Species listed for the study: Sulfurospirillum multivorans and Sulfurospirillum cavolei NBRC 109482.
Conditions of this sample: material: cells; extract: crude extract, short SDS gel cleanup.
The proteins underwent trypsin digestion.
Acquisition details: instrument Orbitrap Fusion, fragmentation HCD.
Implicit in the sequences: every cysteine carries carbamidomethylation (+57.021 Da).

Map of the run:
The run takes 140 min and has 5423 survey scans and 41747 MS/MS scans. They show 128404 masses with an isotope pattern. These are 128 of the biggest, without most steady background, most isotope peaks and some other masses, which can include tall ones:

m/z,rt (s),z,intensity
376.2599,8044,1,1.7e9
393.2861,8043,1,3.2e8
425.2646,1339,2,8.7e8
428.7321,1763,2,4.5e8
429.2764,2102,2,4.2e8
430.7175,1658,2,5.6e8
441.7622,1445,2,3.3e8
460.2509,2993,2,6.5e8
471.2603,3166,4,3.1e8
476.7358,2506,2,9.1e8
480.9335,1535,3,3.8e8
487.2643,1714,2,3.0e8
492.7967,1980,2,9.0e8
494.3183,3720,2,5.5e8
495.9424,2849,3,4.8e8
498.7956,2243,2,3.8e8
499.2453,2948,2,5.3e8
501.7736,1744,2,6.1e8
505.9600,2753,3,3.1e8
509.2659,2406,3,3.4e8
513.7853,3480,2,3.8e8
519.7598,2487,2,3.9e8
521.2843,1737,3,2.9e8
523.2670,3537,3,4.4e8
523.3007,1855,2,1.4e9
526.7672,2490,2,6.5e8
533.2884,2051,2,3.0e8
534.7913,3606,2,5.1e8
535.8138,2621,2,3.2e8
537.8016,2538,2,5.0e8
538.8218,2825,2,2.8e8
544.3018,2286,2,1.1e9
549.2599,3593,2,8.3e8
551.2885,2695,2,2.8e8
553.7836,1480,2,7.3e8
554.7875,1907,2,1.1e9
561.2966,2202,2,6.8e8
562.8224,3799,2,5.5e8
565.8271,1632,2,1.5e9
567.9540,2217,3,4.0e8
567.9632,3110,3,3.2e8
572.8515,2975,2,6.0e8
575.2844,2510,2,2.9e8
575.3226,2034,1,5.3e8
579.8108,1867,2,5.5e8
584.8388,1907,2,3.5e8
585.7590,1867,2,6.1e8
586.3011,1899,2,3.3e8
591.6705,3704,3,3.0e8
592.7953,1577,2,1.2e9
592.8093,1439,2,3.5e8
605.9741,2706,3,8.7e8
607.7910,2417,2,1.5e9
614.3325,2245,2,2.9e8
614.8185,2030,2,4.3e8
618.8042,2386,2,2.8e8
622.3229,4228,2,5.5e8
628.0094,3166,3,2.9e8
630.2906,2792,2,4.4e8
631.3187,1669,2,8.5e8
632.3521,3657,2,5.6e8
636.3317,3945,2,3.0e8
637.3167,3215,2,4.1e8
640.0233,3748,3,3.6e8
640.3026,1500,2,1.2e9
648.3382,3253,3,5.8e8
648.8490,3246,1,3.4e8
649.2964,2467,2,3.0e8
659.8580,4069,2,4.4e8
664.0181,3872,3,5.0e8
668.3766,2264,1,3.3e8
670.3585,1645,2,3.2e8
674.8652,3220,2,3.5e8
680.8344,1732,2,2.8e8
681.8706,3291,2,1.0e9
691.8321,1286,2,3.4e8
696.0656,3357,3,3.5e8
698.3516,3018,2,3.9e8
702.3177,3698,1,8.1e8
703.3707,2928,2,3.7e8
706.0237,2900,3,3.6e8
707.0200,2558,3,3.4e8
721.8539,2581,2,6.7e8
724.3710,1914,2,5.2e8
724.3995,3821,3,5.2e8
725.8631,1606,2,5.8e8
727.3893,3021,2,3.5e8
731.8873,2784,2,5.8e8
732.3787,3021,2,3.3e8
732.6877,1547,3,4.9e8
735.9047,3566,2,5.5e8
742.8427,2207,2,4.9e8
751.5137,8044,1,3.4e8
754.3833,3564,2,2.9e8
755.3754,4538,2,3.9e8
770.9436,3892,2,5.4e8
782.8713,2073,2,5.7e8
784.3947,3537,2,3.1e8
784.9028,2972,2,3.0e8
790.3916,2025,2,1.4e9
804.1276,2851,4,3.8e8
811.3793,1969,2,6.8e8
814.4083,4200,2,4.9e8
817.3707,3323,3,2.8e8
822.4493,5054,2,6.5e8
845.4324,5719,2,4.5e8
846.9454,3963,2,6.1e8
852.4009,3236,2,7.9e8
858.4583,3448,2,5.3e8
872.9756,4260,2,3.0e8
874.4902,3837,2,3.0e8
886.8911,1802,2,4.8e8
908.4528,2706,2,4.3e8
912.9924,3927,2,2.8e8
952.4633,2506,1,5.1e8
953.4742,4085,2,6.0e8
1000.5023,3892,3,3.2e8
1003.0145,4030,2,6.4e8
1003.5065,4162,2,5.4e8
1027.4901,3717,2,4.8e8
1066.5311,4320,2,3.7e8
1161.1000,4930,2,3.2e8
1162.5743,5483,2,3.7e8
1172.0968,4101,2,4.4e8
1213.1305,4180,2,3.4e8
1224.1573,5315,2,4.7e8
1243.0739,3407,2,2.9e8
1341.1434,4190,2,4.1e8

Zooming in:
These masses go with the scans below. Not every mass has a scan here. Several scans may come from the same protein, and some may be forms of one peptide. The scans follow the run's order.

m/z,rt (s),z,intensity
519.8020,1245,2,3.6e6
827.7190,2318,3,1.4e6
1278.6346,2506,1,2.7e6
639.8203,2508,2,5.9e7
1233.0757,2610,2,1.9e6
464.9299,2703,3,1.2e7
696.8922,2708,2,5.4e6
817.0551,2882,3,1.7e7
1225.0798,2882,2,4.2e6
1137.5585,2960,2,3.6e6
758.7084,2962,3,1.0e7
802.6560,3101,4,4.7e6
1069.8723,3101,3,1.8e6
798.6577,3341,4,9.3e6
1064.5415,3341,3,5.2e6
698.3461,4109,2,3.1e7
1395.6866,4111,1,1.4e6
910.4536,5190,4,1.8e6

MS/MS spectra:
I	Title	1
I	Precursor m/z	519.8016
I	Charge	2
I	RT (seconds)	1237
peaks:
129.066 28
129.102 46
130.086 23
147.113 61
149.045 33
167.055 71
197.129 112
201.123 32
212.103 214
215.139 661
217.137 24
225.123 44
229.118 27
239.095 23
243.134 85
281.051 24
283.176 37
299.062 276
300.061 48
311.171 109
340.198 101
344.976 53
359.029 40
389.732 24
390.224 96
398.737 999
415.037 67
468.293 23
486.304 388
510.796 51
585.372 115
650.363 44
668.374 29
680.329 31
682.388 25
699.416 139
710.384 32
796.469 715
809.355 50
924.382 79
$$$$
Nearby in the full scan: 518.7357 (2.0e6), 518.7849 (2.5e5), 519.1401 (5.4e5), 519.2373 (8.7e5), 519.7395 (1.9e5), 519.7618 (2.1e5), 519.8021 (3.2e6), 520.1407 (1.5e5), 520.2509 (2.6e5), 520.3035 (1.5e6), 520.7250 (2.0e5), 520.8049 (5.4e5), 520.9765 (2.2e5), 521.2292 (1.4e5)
Top candidate: EIPNVPNKK (secure, 99%)
Ion assignments: {"y1-H2O": 129.102, "y1-NH3": 130.086, "y1": 147.113, "int(VP)": 197.129, "int(PN)": 212.103, "a2": 215.139, "b2-H2O": 225.123, "b2": 243.134, "int(PNV)": 311.171, "int(PNK)": 340.198, "y7-NH3++": 390.224, "y7++": 398.737, "y4-H2O": 468.293, "y4": 486.304, "prec-H2O++": 510.796, "y5": 585.372, "int(PNVPNK)": 650.363, "y6-NH3": 682.388, "y6": 699.416, "y7": 796.469}

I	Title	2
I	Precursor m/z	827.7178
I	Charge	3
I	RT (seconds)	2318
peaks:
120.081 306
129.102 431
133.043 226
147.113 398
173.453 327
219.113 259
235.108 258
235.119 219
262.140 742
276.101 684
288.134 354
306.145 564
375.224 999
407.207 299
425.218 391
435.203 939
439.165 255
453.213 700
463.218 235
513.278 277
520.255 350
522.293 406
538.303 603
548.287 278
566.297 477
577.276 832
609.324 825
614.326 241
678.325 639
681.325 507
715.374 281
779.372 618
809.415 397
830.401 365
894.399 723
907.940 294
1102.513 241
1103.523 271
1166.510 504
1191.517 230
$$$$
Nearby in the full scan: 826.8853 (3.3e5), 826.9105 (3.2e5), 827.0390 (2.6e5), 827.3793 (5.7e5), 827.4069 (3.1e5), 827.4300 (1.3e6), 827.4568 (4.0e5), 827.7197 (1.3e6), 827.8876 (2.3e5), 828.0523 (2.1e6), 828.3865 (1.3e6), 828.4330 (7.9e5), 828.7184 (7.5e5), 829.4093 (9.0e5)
Top candidate: AGM[+15.9949]YVEPHTLTVGSQDTTGPM[+15.9949]TR (probable, 90%)
Ion assignments: {"b3": 276.101, "b4": 439.165, "y5-CH4SO": 513.278, "y4": 520.255, "y5": 577.276, "y6-CH4SO": 614.326, "y6": 678.325, "y7-CH4SO": 715.374, "y7": 779.372, "y8-CH4SO": 830.401, "y8": 894.399, "y17++": 907.940, "y11-CH4SO": 1102.513, "y20++": 1103.523, "y11": 1166.510}

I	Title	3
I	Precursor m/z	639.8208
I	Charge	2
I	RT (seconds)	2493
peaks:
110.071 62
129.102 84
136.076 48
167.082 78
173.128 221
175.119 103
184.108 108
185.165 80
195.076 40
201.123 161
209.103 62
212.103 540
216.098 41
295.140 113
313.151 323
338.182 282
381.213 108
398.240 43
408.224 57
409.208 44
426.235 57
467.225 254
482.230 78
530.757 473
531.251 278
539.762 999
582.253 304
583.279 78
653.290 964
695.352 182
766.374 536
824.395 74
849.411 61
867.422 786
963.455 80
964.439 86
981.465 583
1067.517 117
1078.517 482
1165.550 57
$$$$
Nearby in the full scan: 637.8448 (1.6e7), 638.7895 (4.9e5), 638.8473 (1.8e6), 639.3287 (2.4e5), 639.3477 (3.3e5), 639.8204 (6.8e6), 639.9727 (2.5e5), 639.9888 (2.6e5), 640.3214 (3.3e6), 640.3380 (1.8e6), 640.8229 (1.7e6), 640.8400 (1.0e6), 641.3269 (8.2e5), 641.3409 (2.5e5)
Top candidate: LSPNTLADEYR (secure, 99%)
Ion assignments: {"imm(Y)": 136.076, "a2": 173.128, "y1": 175.119, "int(PN-CO)": 184.108, "b2": 201.123, "int(PN)": 212.103, "int(NT)": 216.098, "int(PNT-H2O)": 295.140, "int(PNT)": 313.151, "y2": 338.182, "int(PNTL)": 426.235, "y3": 467.225, "y8-H2O++": 482.230, "y9-H2O++": 530.757, "y9-NH3++": 531.251, "y9++": 539.762, "y4": 582.253, "y10++": 583.279, "y5": 653.290, "y6": 766.374, "y7-H2O": 849.411, "y7": 867.422, "y8-H2O": 963.455, "y8-NH3": 964.439, "y8": 981.465, "y9": 1078.517, "y10": 1165.550}

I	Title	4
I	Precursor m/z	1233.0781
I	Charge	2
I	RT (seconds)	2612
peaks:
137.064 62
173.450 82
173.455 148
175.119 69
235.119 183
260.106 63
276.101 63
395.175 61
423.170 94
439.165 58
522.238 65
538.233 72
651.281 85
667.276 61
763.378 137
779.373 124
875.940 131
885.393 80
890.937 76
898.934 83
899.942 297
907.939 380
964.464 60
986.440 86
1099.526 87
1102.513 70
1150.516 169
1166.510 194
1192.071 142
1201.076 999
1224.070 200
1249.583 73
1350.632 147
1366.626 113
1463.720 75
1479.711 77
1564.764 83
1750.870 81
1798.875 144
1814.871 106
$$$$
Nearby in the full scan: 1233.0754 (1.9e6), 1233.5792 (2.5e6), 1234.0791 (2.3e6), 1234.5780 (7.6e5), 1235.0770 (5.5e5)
Against scan 2, the neutral mass is about 15.99 Da lighter. The peaks in common include scan 2's b3 and b4. Moved by the same mass, divided by the ion's charge: scan 2's y7 to 763.378, y11 to 1150.516, y17++ to 899.942.
Top candidate: AGM[+15.9949]YVEPHTLTVGSQDTTGPMTR (favoured, 75%); AGMYVEPHTLTVGSQDTTGPM[+15.9949]TR (outside chance, 25%)
Localization is not certain.
Ion assignments for the first candidate: {"y1": 175.119, "b3": 276.101, "b4": 439.165, "b5": 538.233, "b6": 667.276, "y7": 763.378, "y17-H2O++": 890.937, "y17++": 899.942, "y18++": 964.464, "y11": 1150.516, "prec-CH4SO++": 1201.076, "prec-H2O++": 1224.070, "y12": 1249.583, "y13": 1350.632, "y14": 1463.720, "y15": 1564.764, "y17": 1798.875}

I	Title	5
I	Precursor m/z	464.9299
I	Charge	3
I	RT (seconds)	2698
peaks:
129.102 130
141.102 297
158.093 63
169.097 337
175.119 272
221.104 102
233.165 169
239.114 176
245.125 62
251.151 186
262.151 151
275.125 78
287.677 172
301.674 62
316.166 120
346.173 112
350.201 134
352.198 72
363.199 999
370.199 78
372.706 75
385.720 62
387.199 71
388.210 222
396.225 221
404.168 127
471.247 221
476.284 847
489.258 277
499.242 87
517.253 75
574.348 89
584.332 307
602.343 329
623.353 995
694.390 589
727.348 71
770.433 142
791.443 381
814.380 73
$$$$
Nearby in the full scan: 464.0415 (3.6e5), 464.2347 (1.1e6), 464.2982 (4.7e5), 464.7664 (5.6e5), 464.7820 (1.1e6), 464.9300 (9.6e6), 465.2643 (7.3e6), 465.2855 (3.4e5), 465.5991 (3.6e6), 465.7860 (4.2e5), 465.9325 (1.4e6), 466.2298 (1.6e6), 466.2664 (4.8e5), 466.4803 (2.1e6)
Top candidate: LHHTLPAFITSR (secure, 99%)
Ion assignments: {"int(PA-CO)": 141.102, "y1-NH3": 158.093, "int(PA)": 169.097, "y1": 175.119, "int(HT-H2O)": 221.104, "int(HT)": 239.114, "y2-NH3": 245.125, "b2": 251.151, "y2": 262.151, "int(HH)": 275.125, "b5++": 301.674, "int(PAF)": 316.166, "y3-NH3": 346.173, "b6++": 350.201, "int(HTL)": 352.198, "y3": 363.199, "b3-H2O": 370.199, "b7++": 385.720, "b3": 388.210, "y7++": 396.225, "b4-H2O": 471.247, "y4": 476.284, "b4": 489.258, "a5": 574.348, "b5-H2O": 584.332, "b5": 602.343, "y5": 623.353, "y6": 694.390, "b7": 770.433, "y7": 791.443}

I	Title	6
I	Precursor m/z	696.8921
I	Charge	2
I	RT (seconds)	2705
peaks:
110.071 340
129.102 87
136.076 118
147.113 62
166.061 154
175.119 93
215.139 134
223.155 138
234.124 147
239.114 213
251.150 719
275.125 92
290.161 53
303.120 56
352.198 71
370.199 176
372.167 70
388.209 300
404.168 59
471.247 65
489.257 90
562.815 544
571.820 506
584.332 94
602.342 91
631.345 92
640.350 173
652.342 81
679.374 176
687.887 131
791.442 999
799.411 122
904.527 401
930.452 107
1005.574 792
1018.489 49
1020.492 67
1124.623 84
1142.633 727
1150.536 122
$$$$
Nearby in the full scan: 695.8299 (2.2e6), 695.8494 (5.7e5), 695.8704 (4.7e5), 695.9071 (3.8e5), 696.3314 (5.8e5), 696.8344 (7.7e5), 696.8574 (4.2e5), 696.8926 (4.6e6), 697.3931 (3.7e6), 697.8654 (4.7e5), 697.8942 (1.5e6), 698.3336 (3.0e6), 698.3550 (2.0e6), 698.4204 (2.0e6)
The same neutral mass as scan 5, in a different charge state and at about the same time. Shared peaks include that scan's b2, b3, b4, b5, y1 and y7.
Top candidate: LHHTLPAFITSR (secure, 99%)
Ion assignments: {"imm(H)": 110.071, "y1": 175.119, "int(TL)": 215.139, "a2": 223.155, "int(HT)": 239.114, "b2": 251.150, "int(HH)": 275.125, "int(HTL)": 352.198, "b3-H2O": 370.199, "b3": 388.209, "b4-H2O": 471.247, "b4": 489.257, "y10-H2O++": 562.815, "y10++": 571.820, "b5-H2O": 584.332, "b5": 602.342, "y11-H2O++": 631.345, "y11++": 640.350, "prec-H2O++": 687.887, "y7": 791.442, "y8": 904.527, "y9": 1005.574, "y10-H2O": 1124.623, "y10": 1142.633}

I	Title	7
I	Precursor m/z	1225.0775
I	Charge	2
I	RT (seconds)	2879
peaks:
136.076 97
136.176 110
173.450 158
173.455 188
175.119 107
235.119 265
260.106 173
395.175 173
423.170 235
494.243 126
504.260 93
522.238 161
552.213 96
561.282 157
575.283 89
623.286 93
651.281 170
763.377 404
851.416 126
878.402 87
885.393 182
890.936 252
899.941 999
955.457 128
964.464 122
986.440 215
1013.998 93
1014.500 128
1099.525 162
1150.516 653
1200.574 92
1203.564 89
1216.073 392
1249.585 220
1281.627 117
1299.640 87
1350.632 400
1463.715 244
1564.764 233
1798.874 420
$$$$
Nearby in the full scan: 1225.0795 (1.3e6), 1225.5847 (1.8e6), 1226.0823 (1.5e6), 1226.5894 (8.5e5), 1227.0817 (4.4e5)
Top candidate: AGMYVEPHTLTVGSQDTTGPMTR (secure, 99%)
Ion assignments: {"imm(Y)": 136.076, "y1": 175.119, "int(PH)": 235.119, "b3": 260.106, "a4": 395.175, "b4": 423.170, "a5": 494.243, "y4": 504.260, "b5": 522.238, "y5": 561.282, "a6": 623.286, "b6": 651.281, "y7": 763.377, "y16++": 851.416, "y8": 878.402, "b8": 885.393, "y17-H2O++": 890.936, "y17++": 899.941, "y18-H2O++": 955.457, "y18++": 964.464, "b9": 986.440, "y19++": 1013.998, "y19++ iso1": 1014.500, "b10": 1099.525, "y11": 1150.516, "b11": 1200.574, "prec-H2O++": 1216.073, "y12": 1249.585, "b12-H2O": 1281.627, "b12": 1299.640, "y13": 1350.632, "y14": 1463.715, "y15": 1564.764, "y17": 1798.874}

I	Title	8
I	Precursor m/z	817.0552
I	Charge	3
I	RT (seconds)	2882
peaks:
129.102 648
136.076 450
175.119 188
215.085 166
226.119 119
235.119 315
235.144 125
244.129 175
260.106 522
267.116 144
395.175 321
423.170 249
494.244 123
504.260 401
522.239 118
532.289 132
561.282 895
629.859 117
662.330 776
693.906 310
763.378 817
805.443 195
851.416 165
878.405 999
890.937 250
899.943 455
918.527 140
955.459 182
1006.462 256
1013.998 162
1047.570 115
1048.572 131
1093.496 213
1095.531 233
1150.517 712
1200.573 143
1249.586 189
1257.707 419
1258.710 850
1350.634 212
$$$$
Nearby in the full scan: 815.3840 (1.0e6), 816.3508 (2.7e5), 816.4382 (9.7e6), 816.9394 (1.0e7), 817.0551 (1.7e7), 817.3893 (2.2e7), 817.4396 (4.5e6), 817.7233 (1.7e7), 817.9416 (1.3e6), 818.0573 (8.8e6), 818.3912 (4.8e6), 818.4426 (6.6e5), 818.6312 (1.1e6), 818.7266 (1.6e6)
Same neutral mass as scan 7, in a different charge state and at about the same time. Recurring here: scan 7's y7, y8, y11, y12, y13, y16++, y17++ and y19++.
Top candidate: AGMYVEPHTLTVGSQDTTGPMTR (secure, 99%)
Ion assignments: {"imm(Y)": 136.076, "y1": 175.119, "int(VGS-H2O)": 226.119, "int(PH)": 235.119, "int(VGS)": 244.129, "b3": 260.106, "a4": 395.175, "b4": 423.170, "a5": 494.244, "y4": 504.260, "b5": 522.239, "y5": 561.282, "y6": 662.330, "y7": 763.378, "y16++": 851.416, "y8": 878.405, "y17-H2O++": 890.937, "y17++": 899.943, "y18-H2O++": 955.459, "y9": 1006.462, "y19++": 1013.998, "y10": 1093.496, "y20++": 1095.531, "y11": 1150.517, "b11": 1200.573, "y12": 1249.586, "y13": 1350.634}
Likely also present: MDKPLEISTIETVR (2+, m/z 816.44): y7 805.443, y8 918.527, y9 1047.570, y11 1257.707

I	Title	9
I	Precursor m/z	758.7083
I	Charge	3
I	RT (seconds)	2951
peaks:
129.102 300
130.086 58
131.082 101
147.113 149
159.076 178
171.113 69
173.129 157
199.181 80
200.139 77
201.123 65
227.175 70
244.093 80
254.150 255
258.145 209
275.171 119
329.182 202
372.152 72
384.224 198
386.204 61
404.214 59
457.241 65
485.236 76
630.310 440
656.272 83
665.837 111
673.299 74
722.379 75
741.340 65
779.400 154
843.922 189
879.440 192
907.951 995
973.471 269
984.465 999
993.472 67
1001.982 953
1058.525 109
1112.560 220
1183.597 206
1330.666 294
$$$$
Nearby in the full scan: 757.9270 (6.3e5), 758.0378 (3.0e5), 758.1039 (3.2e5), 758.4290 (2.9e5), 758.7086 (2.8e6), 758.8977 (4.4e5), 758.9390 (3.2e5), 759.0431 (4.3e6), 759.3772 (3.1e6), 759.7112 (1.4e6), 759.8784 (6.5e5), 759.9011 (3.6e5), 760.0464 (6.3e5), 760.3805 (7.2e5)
Top candidate: ASLGMGAENIFAKPEQPEEQK (secure, 99%)
Ion assignments: {"y1-H2O": 129.102, "y1-NH3": 130.086, "a2": 131.082, "y1": 147.113, "b2": 159.076, "int(LG)": 171.113, "int(SL-CO)": 173.129, "int(AK)": 200.139, "int(SL)": 201.123, "int(EN)": 244.093, "b3-H2O": 254.150, "y2-NH3": 258.145, "y2": 275.171, "b4": 329.182, "int(GAEN)": 372.152, "y3-H2O": 386.204, "y3": 404.214, "y5": 630.310, "y11++": 665.837, "y12++": 722.379, "y6-NH3": 741.340, "y13++": 779.400, "y14++": 843.922, "y15++": 879.440, "y16++": 907.951, "y17++": 973.471, "y8": 984.465, "y18-NH3++": 993.472, "y18++": 1001.982, "y19++": 1058.525, "y9": 1112.560, "y10": 1183.597, "y11": 1330.666}

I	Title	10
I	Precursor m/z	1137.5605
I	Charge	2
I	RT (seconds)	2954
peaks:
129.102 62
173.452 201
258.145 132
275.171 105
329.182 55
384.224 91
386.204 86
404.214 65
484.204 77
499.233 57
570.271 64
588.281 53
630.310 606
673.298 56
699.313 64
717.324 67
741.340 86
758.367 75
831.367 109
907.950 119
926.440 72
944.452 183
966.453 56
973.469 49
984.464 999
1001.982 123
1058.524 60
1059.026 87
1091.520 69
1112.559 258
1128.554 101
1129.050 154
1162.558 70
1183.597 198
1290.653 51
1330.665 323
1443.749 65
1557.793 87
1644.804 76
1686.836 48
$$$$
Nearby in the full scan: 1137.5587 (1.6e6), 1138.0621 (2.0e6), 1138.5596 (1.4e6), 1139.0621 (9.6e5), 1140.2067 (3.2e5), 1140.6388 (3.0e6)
Same neutral mass as scan 9, in a different charge state and at about the same time. The peaks in common include that scan's y8, y9, y10, y11, y16++, y17++, y18++ and y19++.
Top candidate: ASLGMGAENIFAKPEQPEEQK (secure, 99%)
Ion assignments: {"y1-H2O": 129.102, "y2-NH3": 258.145, "y2": 275.171, "b4": 329.182, "y3-H2O": 386.204, "y3": 404.214, "int(EQPE)": 484.204, "b6-H2O": 499.233, "b7-H2O": 570.271, "b7": 588.281, "y5": 630.310, "b8-H2O": 699.313, "b8": 717.324, "y6-NH3": 741.340, "y6": 758.367, "b9": 831.367, "y16++": 907.950, "b10-H2O": 926.440, "b10": 944.452, "y8-H2O": 966.453, "y17++": 973.469, "y8": 984.464, "y18++": 1001.982, "y19++": 1058.524, "y19++ iso1": 1059.026, "b11": 1091.520, "y9": 1112.559, "prec-H2O++": 1128.554, "prec-NH3++": 1129.050, "b12": 1162.558, "y10": 1183.597, "b13": 1290.653, "y11": 1330.665, "y12": 1443.749, "y13": 1557.793, "b16": 1644.804, "y14": 1686.836}

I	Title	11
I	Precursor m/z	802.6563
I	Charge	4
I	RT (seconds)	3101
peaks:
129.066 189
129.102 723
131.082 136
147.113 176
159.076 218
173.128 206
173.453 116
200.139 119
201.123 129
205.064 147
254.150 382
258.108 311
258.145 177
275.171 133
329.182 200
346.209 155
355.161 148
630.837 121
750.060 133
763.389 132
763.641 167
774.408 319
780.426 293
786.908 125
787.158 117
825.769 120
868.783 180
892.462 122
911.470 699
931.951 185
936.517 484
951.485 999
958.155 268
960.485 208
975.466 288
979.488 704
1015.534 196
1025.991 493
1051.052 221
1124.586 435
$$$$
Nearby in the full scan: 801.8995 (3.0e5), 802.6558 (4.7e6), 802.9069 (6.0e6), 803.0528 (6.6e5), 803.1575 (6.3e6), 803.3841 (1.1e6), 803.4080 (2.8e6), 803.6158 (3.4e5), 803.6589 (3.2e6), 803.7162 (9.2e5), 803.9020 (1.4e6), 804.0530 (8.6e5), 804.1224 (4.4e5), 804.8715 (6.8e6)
Relative to scan 9, the neutral mass is about 933.49 Da heavier. Recurring here: that scan's b2, b4, y1 and y2.
Top candidate: ASLGM[+15.9949]GAENIFAKPEQPEEQKGVGYTLAQK (secure, 99%)
Ion assignments: {"int(GA)": 129.066, "y1-H2O": 129.102, "a2": 131.082, "y1": 147.113, "b2": 159.076, "int(SL-CO)": 173.128, "int(AK)": 200.139, "int(SL)": 201.123, "int(GM[+15.9949])": 205.064, "b3-H2O": 254.150, "int(EQ)": 258.108, "y2-NH3": 258.145, "y2": 275.171, "b4": 329.182, "y3": 346.209, "int(PEQ)": 355.161, "y20+++": 750.060, "y14++": 774.408, "y7": 780.426, "y22+++": 825.769, "y23+++": 868.783, "y24+++": 892.462, "y25+++": 911.470, "y9": 936.517, "y17++": 951.485, "y26+++": 960.485, "y27+++": 979.488, "y18++": 1015.534, "y19++": 1051.052, "y20++": 1124.586}

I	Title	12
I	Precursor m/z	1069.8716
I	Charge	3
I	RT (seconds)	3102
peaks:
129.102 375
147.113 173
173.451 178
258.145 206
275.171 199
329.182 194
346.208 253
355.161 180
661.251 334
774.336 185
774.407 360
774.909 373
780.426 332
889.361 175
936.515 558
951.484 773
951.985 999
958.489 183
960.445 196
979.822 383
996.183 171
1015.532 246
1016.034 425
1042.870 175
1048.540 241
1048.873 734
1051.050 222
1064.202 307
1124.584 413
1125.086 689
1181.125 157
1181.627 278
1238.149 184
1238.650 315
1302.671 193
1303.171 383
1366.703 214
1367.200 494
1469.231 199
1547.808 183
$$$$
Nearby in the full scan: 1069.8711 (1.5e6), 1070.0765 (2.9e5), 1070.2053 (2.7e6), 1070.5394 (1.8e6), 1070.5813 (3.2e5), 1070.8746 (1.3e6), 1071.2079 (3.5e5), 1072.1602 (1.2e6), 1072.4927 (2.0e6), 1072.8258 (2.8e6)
Same neutral mass as scan 11, at another charge and at about the same time. The peaks in common include scan 11's y3, y7, y9, y14++, y17++, y18++, y19++ and y20++.
Top candidate: ASLGM[+15.9949]GAENIFAKPEQPEEQKGVGYTLAQK (secure, 99%)
Ion assignments: {"y1-H2O": 129.102, "y1": 147.113, "y2-NH3": 258.145, "y2": 275.171, "b4": 329.182, "y3": 346.208, "int(PEQ)": 355.161, "y14++": 774.407, "y14++ iso1": 774.909, "y7": 780.426, "y9": 936.515, "y17++": 951.484, "y17++ iso1": 951.985, "b10": 960.445, "y18++": 1015.532, "y18++ iso1": 1016.034, "prec-CH4SO+++": 1048.540, "prec-CH4SO+++ iso1": 1048.873, "y19++": 1051.050, "prec-NH3+++": 1064.202, "y20++": 1124.584, "y20++ iso1": 1125.086, "y21++": 1181.125, "y21++ iso1": 1181.627, "y22++": 1238.149, "y22++ iso1": 1238.650, "y23++": 1302.671, "y23++ iso1": 1303.171, "y25++": 1366.703, "y25++ iso1": 1367.200, "y14": 1547.808}

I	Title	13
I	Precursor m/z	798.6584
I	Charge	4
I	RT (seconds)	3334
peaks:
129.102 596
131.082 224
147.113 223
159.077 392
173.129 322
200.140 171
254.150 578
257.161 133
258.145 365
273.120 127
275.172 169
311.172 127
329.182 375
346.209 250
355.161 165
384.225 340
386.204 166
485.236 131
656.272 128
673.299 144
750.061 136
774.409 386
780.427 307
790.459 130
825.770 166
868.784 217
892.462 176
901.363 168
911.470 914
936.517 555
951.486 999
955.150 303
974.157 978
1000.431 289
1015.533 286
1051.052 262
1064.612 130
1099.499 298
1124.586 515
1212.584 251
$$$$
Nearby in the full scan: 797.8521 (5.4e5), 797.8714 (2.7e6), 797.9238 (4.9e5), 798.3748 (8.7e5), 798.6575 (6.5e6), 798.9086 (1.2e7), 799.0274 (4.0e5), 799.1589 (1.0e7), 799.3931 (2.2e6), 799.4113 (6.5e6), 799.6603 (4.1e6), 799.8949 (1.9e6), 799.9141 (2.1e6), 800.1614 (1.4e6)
Against scan 12, the neutral mass is about 15.99 Da lighter. The peaks in common include that scan's y3, y7, y9, y14++, y17++, y18++, y19++ and y20++.
Top candidate: ASLGMGAENIFAKPEQPEEQKGVGYTLAQK (secure, 99%)
Ion assignments: {"y1-H2O": 129.102, "a2": 131.082, "y1": 147.113, "b2": 159.077, "int(AK)": 200.140, "b3-H2O": 254.150, "y2-H2O": 257.161, "y2-NH3": 258.145, "y2": 275.172, "b4-H2O": 311.172, "b4": 329.182, "y3": 346.209, "int(PEQ)": 355.161, "y20+++": 750.061, "y14++": 774.409, "y7": 780.427, "y22+++": 825.770, "y23+++": 868.784, "y24+++": 892.462, "y25+++": 911.470, "y9": 936.517, "y17++": 951.486, "y26+++": 955.150, "y27+++": 974.157, "y18++": 1015.533, "y19++": 1051.052, "y10": 1064.612, "y20++": 1124.586}
Likely also present: GTNILVVSDEMYEK (2+, m/z 799.39): b3 273.120, b4 386.204, y7 901.363, y8 1000.431, y9 1099.499, y10 1212.584

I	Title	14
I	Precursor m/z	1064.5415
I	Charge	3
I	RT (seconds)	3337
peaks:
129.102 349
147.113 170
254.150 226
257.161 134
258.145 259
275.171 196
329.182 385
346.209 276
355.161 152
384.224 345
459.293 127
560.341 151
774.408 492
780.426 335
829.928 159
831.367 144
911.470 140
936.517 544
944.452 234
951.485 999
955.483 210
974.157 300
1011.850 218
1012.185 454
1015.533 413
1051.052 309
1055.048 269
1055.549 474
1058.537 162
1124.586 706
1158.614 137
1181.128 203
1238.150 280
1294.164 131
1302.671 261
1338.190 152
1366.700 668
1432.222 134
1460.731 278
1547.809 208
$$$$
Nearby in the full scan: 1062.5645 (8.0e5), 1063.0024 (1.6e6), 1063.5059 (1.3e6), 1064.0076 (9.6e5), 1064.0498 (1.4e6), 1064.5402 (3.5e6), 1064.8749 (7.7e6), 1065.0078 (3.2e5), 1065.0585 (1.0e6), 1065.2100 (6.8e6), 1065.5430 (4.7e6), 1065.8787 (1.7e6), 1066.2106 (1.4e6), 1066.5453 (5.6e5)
The same neutral mass as scan 13, at another charge and at about the same time. The peaks in common include that scan's y7, y9, y14++, y17++, y18++, y19++, y20++ and y27+++.
Top candidate: ASLGMGAENIFAKPEQPEEQKGVGYTLAQK (secure, 99%)
Ion assignments: {"y1-H2O": 129.102, "y1": 147.113, "b3-H2O": 254.150, "y2-H2O": 257.161, "y2-NH3": 258.145, "y2": 275.171, "b4": 329.182, "y3": 346.209, "int(PEQ)": 355.161, "y4": 459.293, "y5": 560.341, "y14++": 774.408, "y7": 780.426, "y15-NH3++": 829.928, "b9": 831.367, "y9": 936.517, "b10": 944.452, "y17++": 951.485, "y27+++": 974.157, "y28+++": 1011.850, "y28+++ iso1": 1012.185, "y18++": 1015.533, "y19++": 1051.052, "prec-H2O+++": 1058.537, "y20++": 1124.586, "y21++": 1181.128, "y22++": 1238.150, "y23-NH3++": 1294.164, "y23++": 1302.671, "y24++": 1338.190, "y25++": 1366.700, "y26++": 1432.222, "y27++": 1460.731, "y14": 1547.809}

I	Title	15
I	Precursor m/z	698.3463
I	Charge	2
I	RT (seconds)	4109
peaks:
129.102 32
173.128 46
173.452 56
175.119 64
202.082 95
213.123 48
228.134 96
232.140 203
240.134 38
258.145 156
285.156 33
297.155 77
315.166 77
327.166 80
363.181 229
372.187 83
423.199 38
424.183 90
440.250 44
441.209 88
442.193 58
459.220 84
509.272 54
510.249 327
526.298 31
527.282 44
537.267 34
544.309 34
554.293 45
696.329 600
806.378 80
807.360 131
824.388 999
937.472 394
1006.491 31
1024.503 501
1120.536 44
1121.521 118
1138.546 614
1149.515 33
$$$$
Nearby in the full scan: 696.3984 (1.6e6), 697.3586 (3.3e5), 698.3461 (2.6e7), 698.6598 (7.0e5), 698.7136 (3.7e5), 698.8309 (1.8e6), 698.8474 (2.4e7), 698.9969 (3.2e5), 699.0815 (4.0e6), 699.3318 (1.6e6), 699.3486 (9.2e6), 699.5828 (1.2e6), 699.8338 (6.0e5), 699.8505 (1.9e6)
Top candidate: SGINSIQWFMGR (secure, 99%)
Ion assignments: {"y1": 175.119, "int(NS)": 202.082, "int(IN)": 228.134, "y2": 232.140, "b3-H2O": 240.134, "b3": 258.145, "int(GIN)": 285.156, "int(INS-H2O)": 297.155, "int(INS)": 315.166, "y3": 363.181, "b4": 372.187, "b5-H2O": 441.209, "b5-NH3": 442.193, "b5": 459.220, "y4": 510.249, "b6-H2O": 554.293, "y5": 696.329, "y6-NH3": 807.360, "y6": 824.388, "y7": 937.472, "y8-H2O": 1006.491, "y8": 1024.503, "y9-H2O": 1120.536, "y9-NH3": 1121.521, "y9": 1138.546}

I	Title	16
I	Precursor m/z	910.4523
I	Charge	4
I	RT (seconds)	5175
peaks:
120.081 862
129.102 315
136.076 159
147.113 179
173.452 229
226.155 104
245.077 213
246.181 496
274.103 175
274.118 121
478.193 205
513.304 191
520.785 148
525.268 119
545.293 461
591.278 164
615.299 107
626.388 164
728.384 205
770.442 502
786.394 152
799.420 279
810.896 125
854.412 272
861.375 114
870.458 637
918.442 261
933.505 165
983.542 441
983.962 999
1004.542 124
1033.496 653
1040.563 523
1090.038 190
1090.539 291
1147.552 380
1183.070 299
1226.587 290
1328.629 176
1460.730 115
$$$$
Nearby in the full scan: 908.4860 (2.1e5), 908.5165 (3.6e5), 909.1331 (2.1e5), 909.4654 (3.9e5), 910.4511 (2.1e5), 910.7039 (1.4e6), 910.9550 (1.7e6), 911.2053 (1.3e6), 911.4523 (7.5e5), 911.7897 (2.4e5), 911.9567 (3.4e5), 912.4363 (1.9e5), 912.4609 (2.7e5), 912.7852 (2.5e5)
Top candidate: DEIKELAALGFSADLVMQSFCHTAAYPKPSDVK (secure, 99%)
Ion assignments: {"imm(F)": 120.081, "y1-H2O": 129.102, "imm(Y)": 136.076, "y1": 147.113, "int(PK)": 226.155, "b2": 245.077, "y2": 246.181, "int(SAD)": 274.103, "b10++": 520.785, "int(PKPSD)": 525.268, "y5": 545.293, "b5": 615.299, "b6": 728.384, "y7": 770.442, "b7": 799.420, "y14++": 810.896, "y15++": 854.412, "b8": 870.458, "y16++": 918.442, "y8": 933.505, "b9": 983.542, "y17++": 983.962, "y9": 1004.542, "y18++": 1033.496, "b10": 1040.563, "y19++": 1090.038, "y19++ iso1": 1090.539, "y20++": 1147.552, "y21++": 1183.070, "y22++": 1226.587, "y24++": 1328.629, "b14": 1460.730}

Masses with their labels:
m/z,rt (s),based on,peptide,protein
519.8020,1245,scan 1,EIPNVPNKK,acnB
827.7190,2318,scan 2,AGM[+15.9949]YVEPHTLTVGSQDTTGPM[+15.9949]TR,acnB
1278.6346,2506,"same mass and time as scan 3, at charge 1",LSPNTLADEYR,acnB
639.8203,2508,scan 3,LSPNTLADEYR,acnB
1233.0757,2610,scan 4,AGM[+15.9949]YVEPHTLTVGSQDTTGPMTR (site uncertain),acnB
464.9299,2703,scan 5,LHHTLPAFITSR,acnB
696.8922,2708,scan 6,LHHTLPAFITSR,acnB
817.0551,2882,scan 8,AGMYVEPHTLTVGSQDTTGPMTR,acnB
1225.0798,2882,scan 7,AGMYVEPHTLTVGSQDTTGPMTR,acnB
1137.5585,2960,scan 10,ASLGMGAENIFAKPEQPEEQK,acnB
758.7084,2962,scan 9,ASLGMGAENIFAKPEQPEEQK,acnB
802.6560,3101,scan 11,ASLGM[+15.9949]GAENIFAKPEQPEEQKGVGYTLAQK,acnB
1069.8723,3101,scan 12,ASLGM[+15.9949]GAENIFAKPEQPEEQKGVGYTLAQK,acnB
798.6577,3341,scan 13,ASLGMGAENIFAKPEQPEEQKGVGYTLAQK,acnB
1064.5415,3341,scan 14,ASLGMGAENIFAKPEQPEEQKGVGYTLAQK,acnB
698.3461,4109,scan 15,SGINSIQWFMGR,acnB
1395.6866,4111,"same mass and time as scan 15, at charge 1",SGINSIQWFMGR,acnB
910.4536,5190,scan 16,DEIKELAALGFSADLVMQSFCHTAAYPKPSDVK,acnB

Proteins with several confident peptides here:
- Scans 1, 2, 3, 4, 5, 6, 7, 8, 9, 10, 11, 12, 13, 14, 15 and 16: 8 peptides of Aconitate hydratase B (acnB, A0AA86AM91). These scans cover residues 240-260, 320-330, 349-378 and 391-458 of its 852 residues.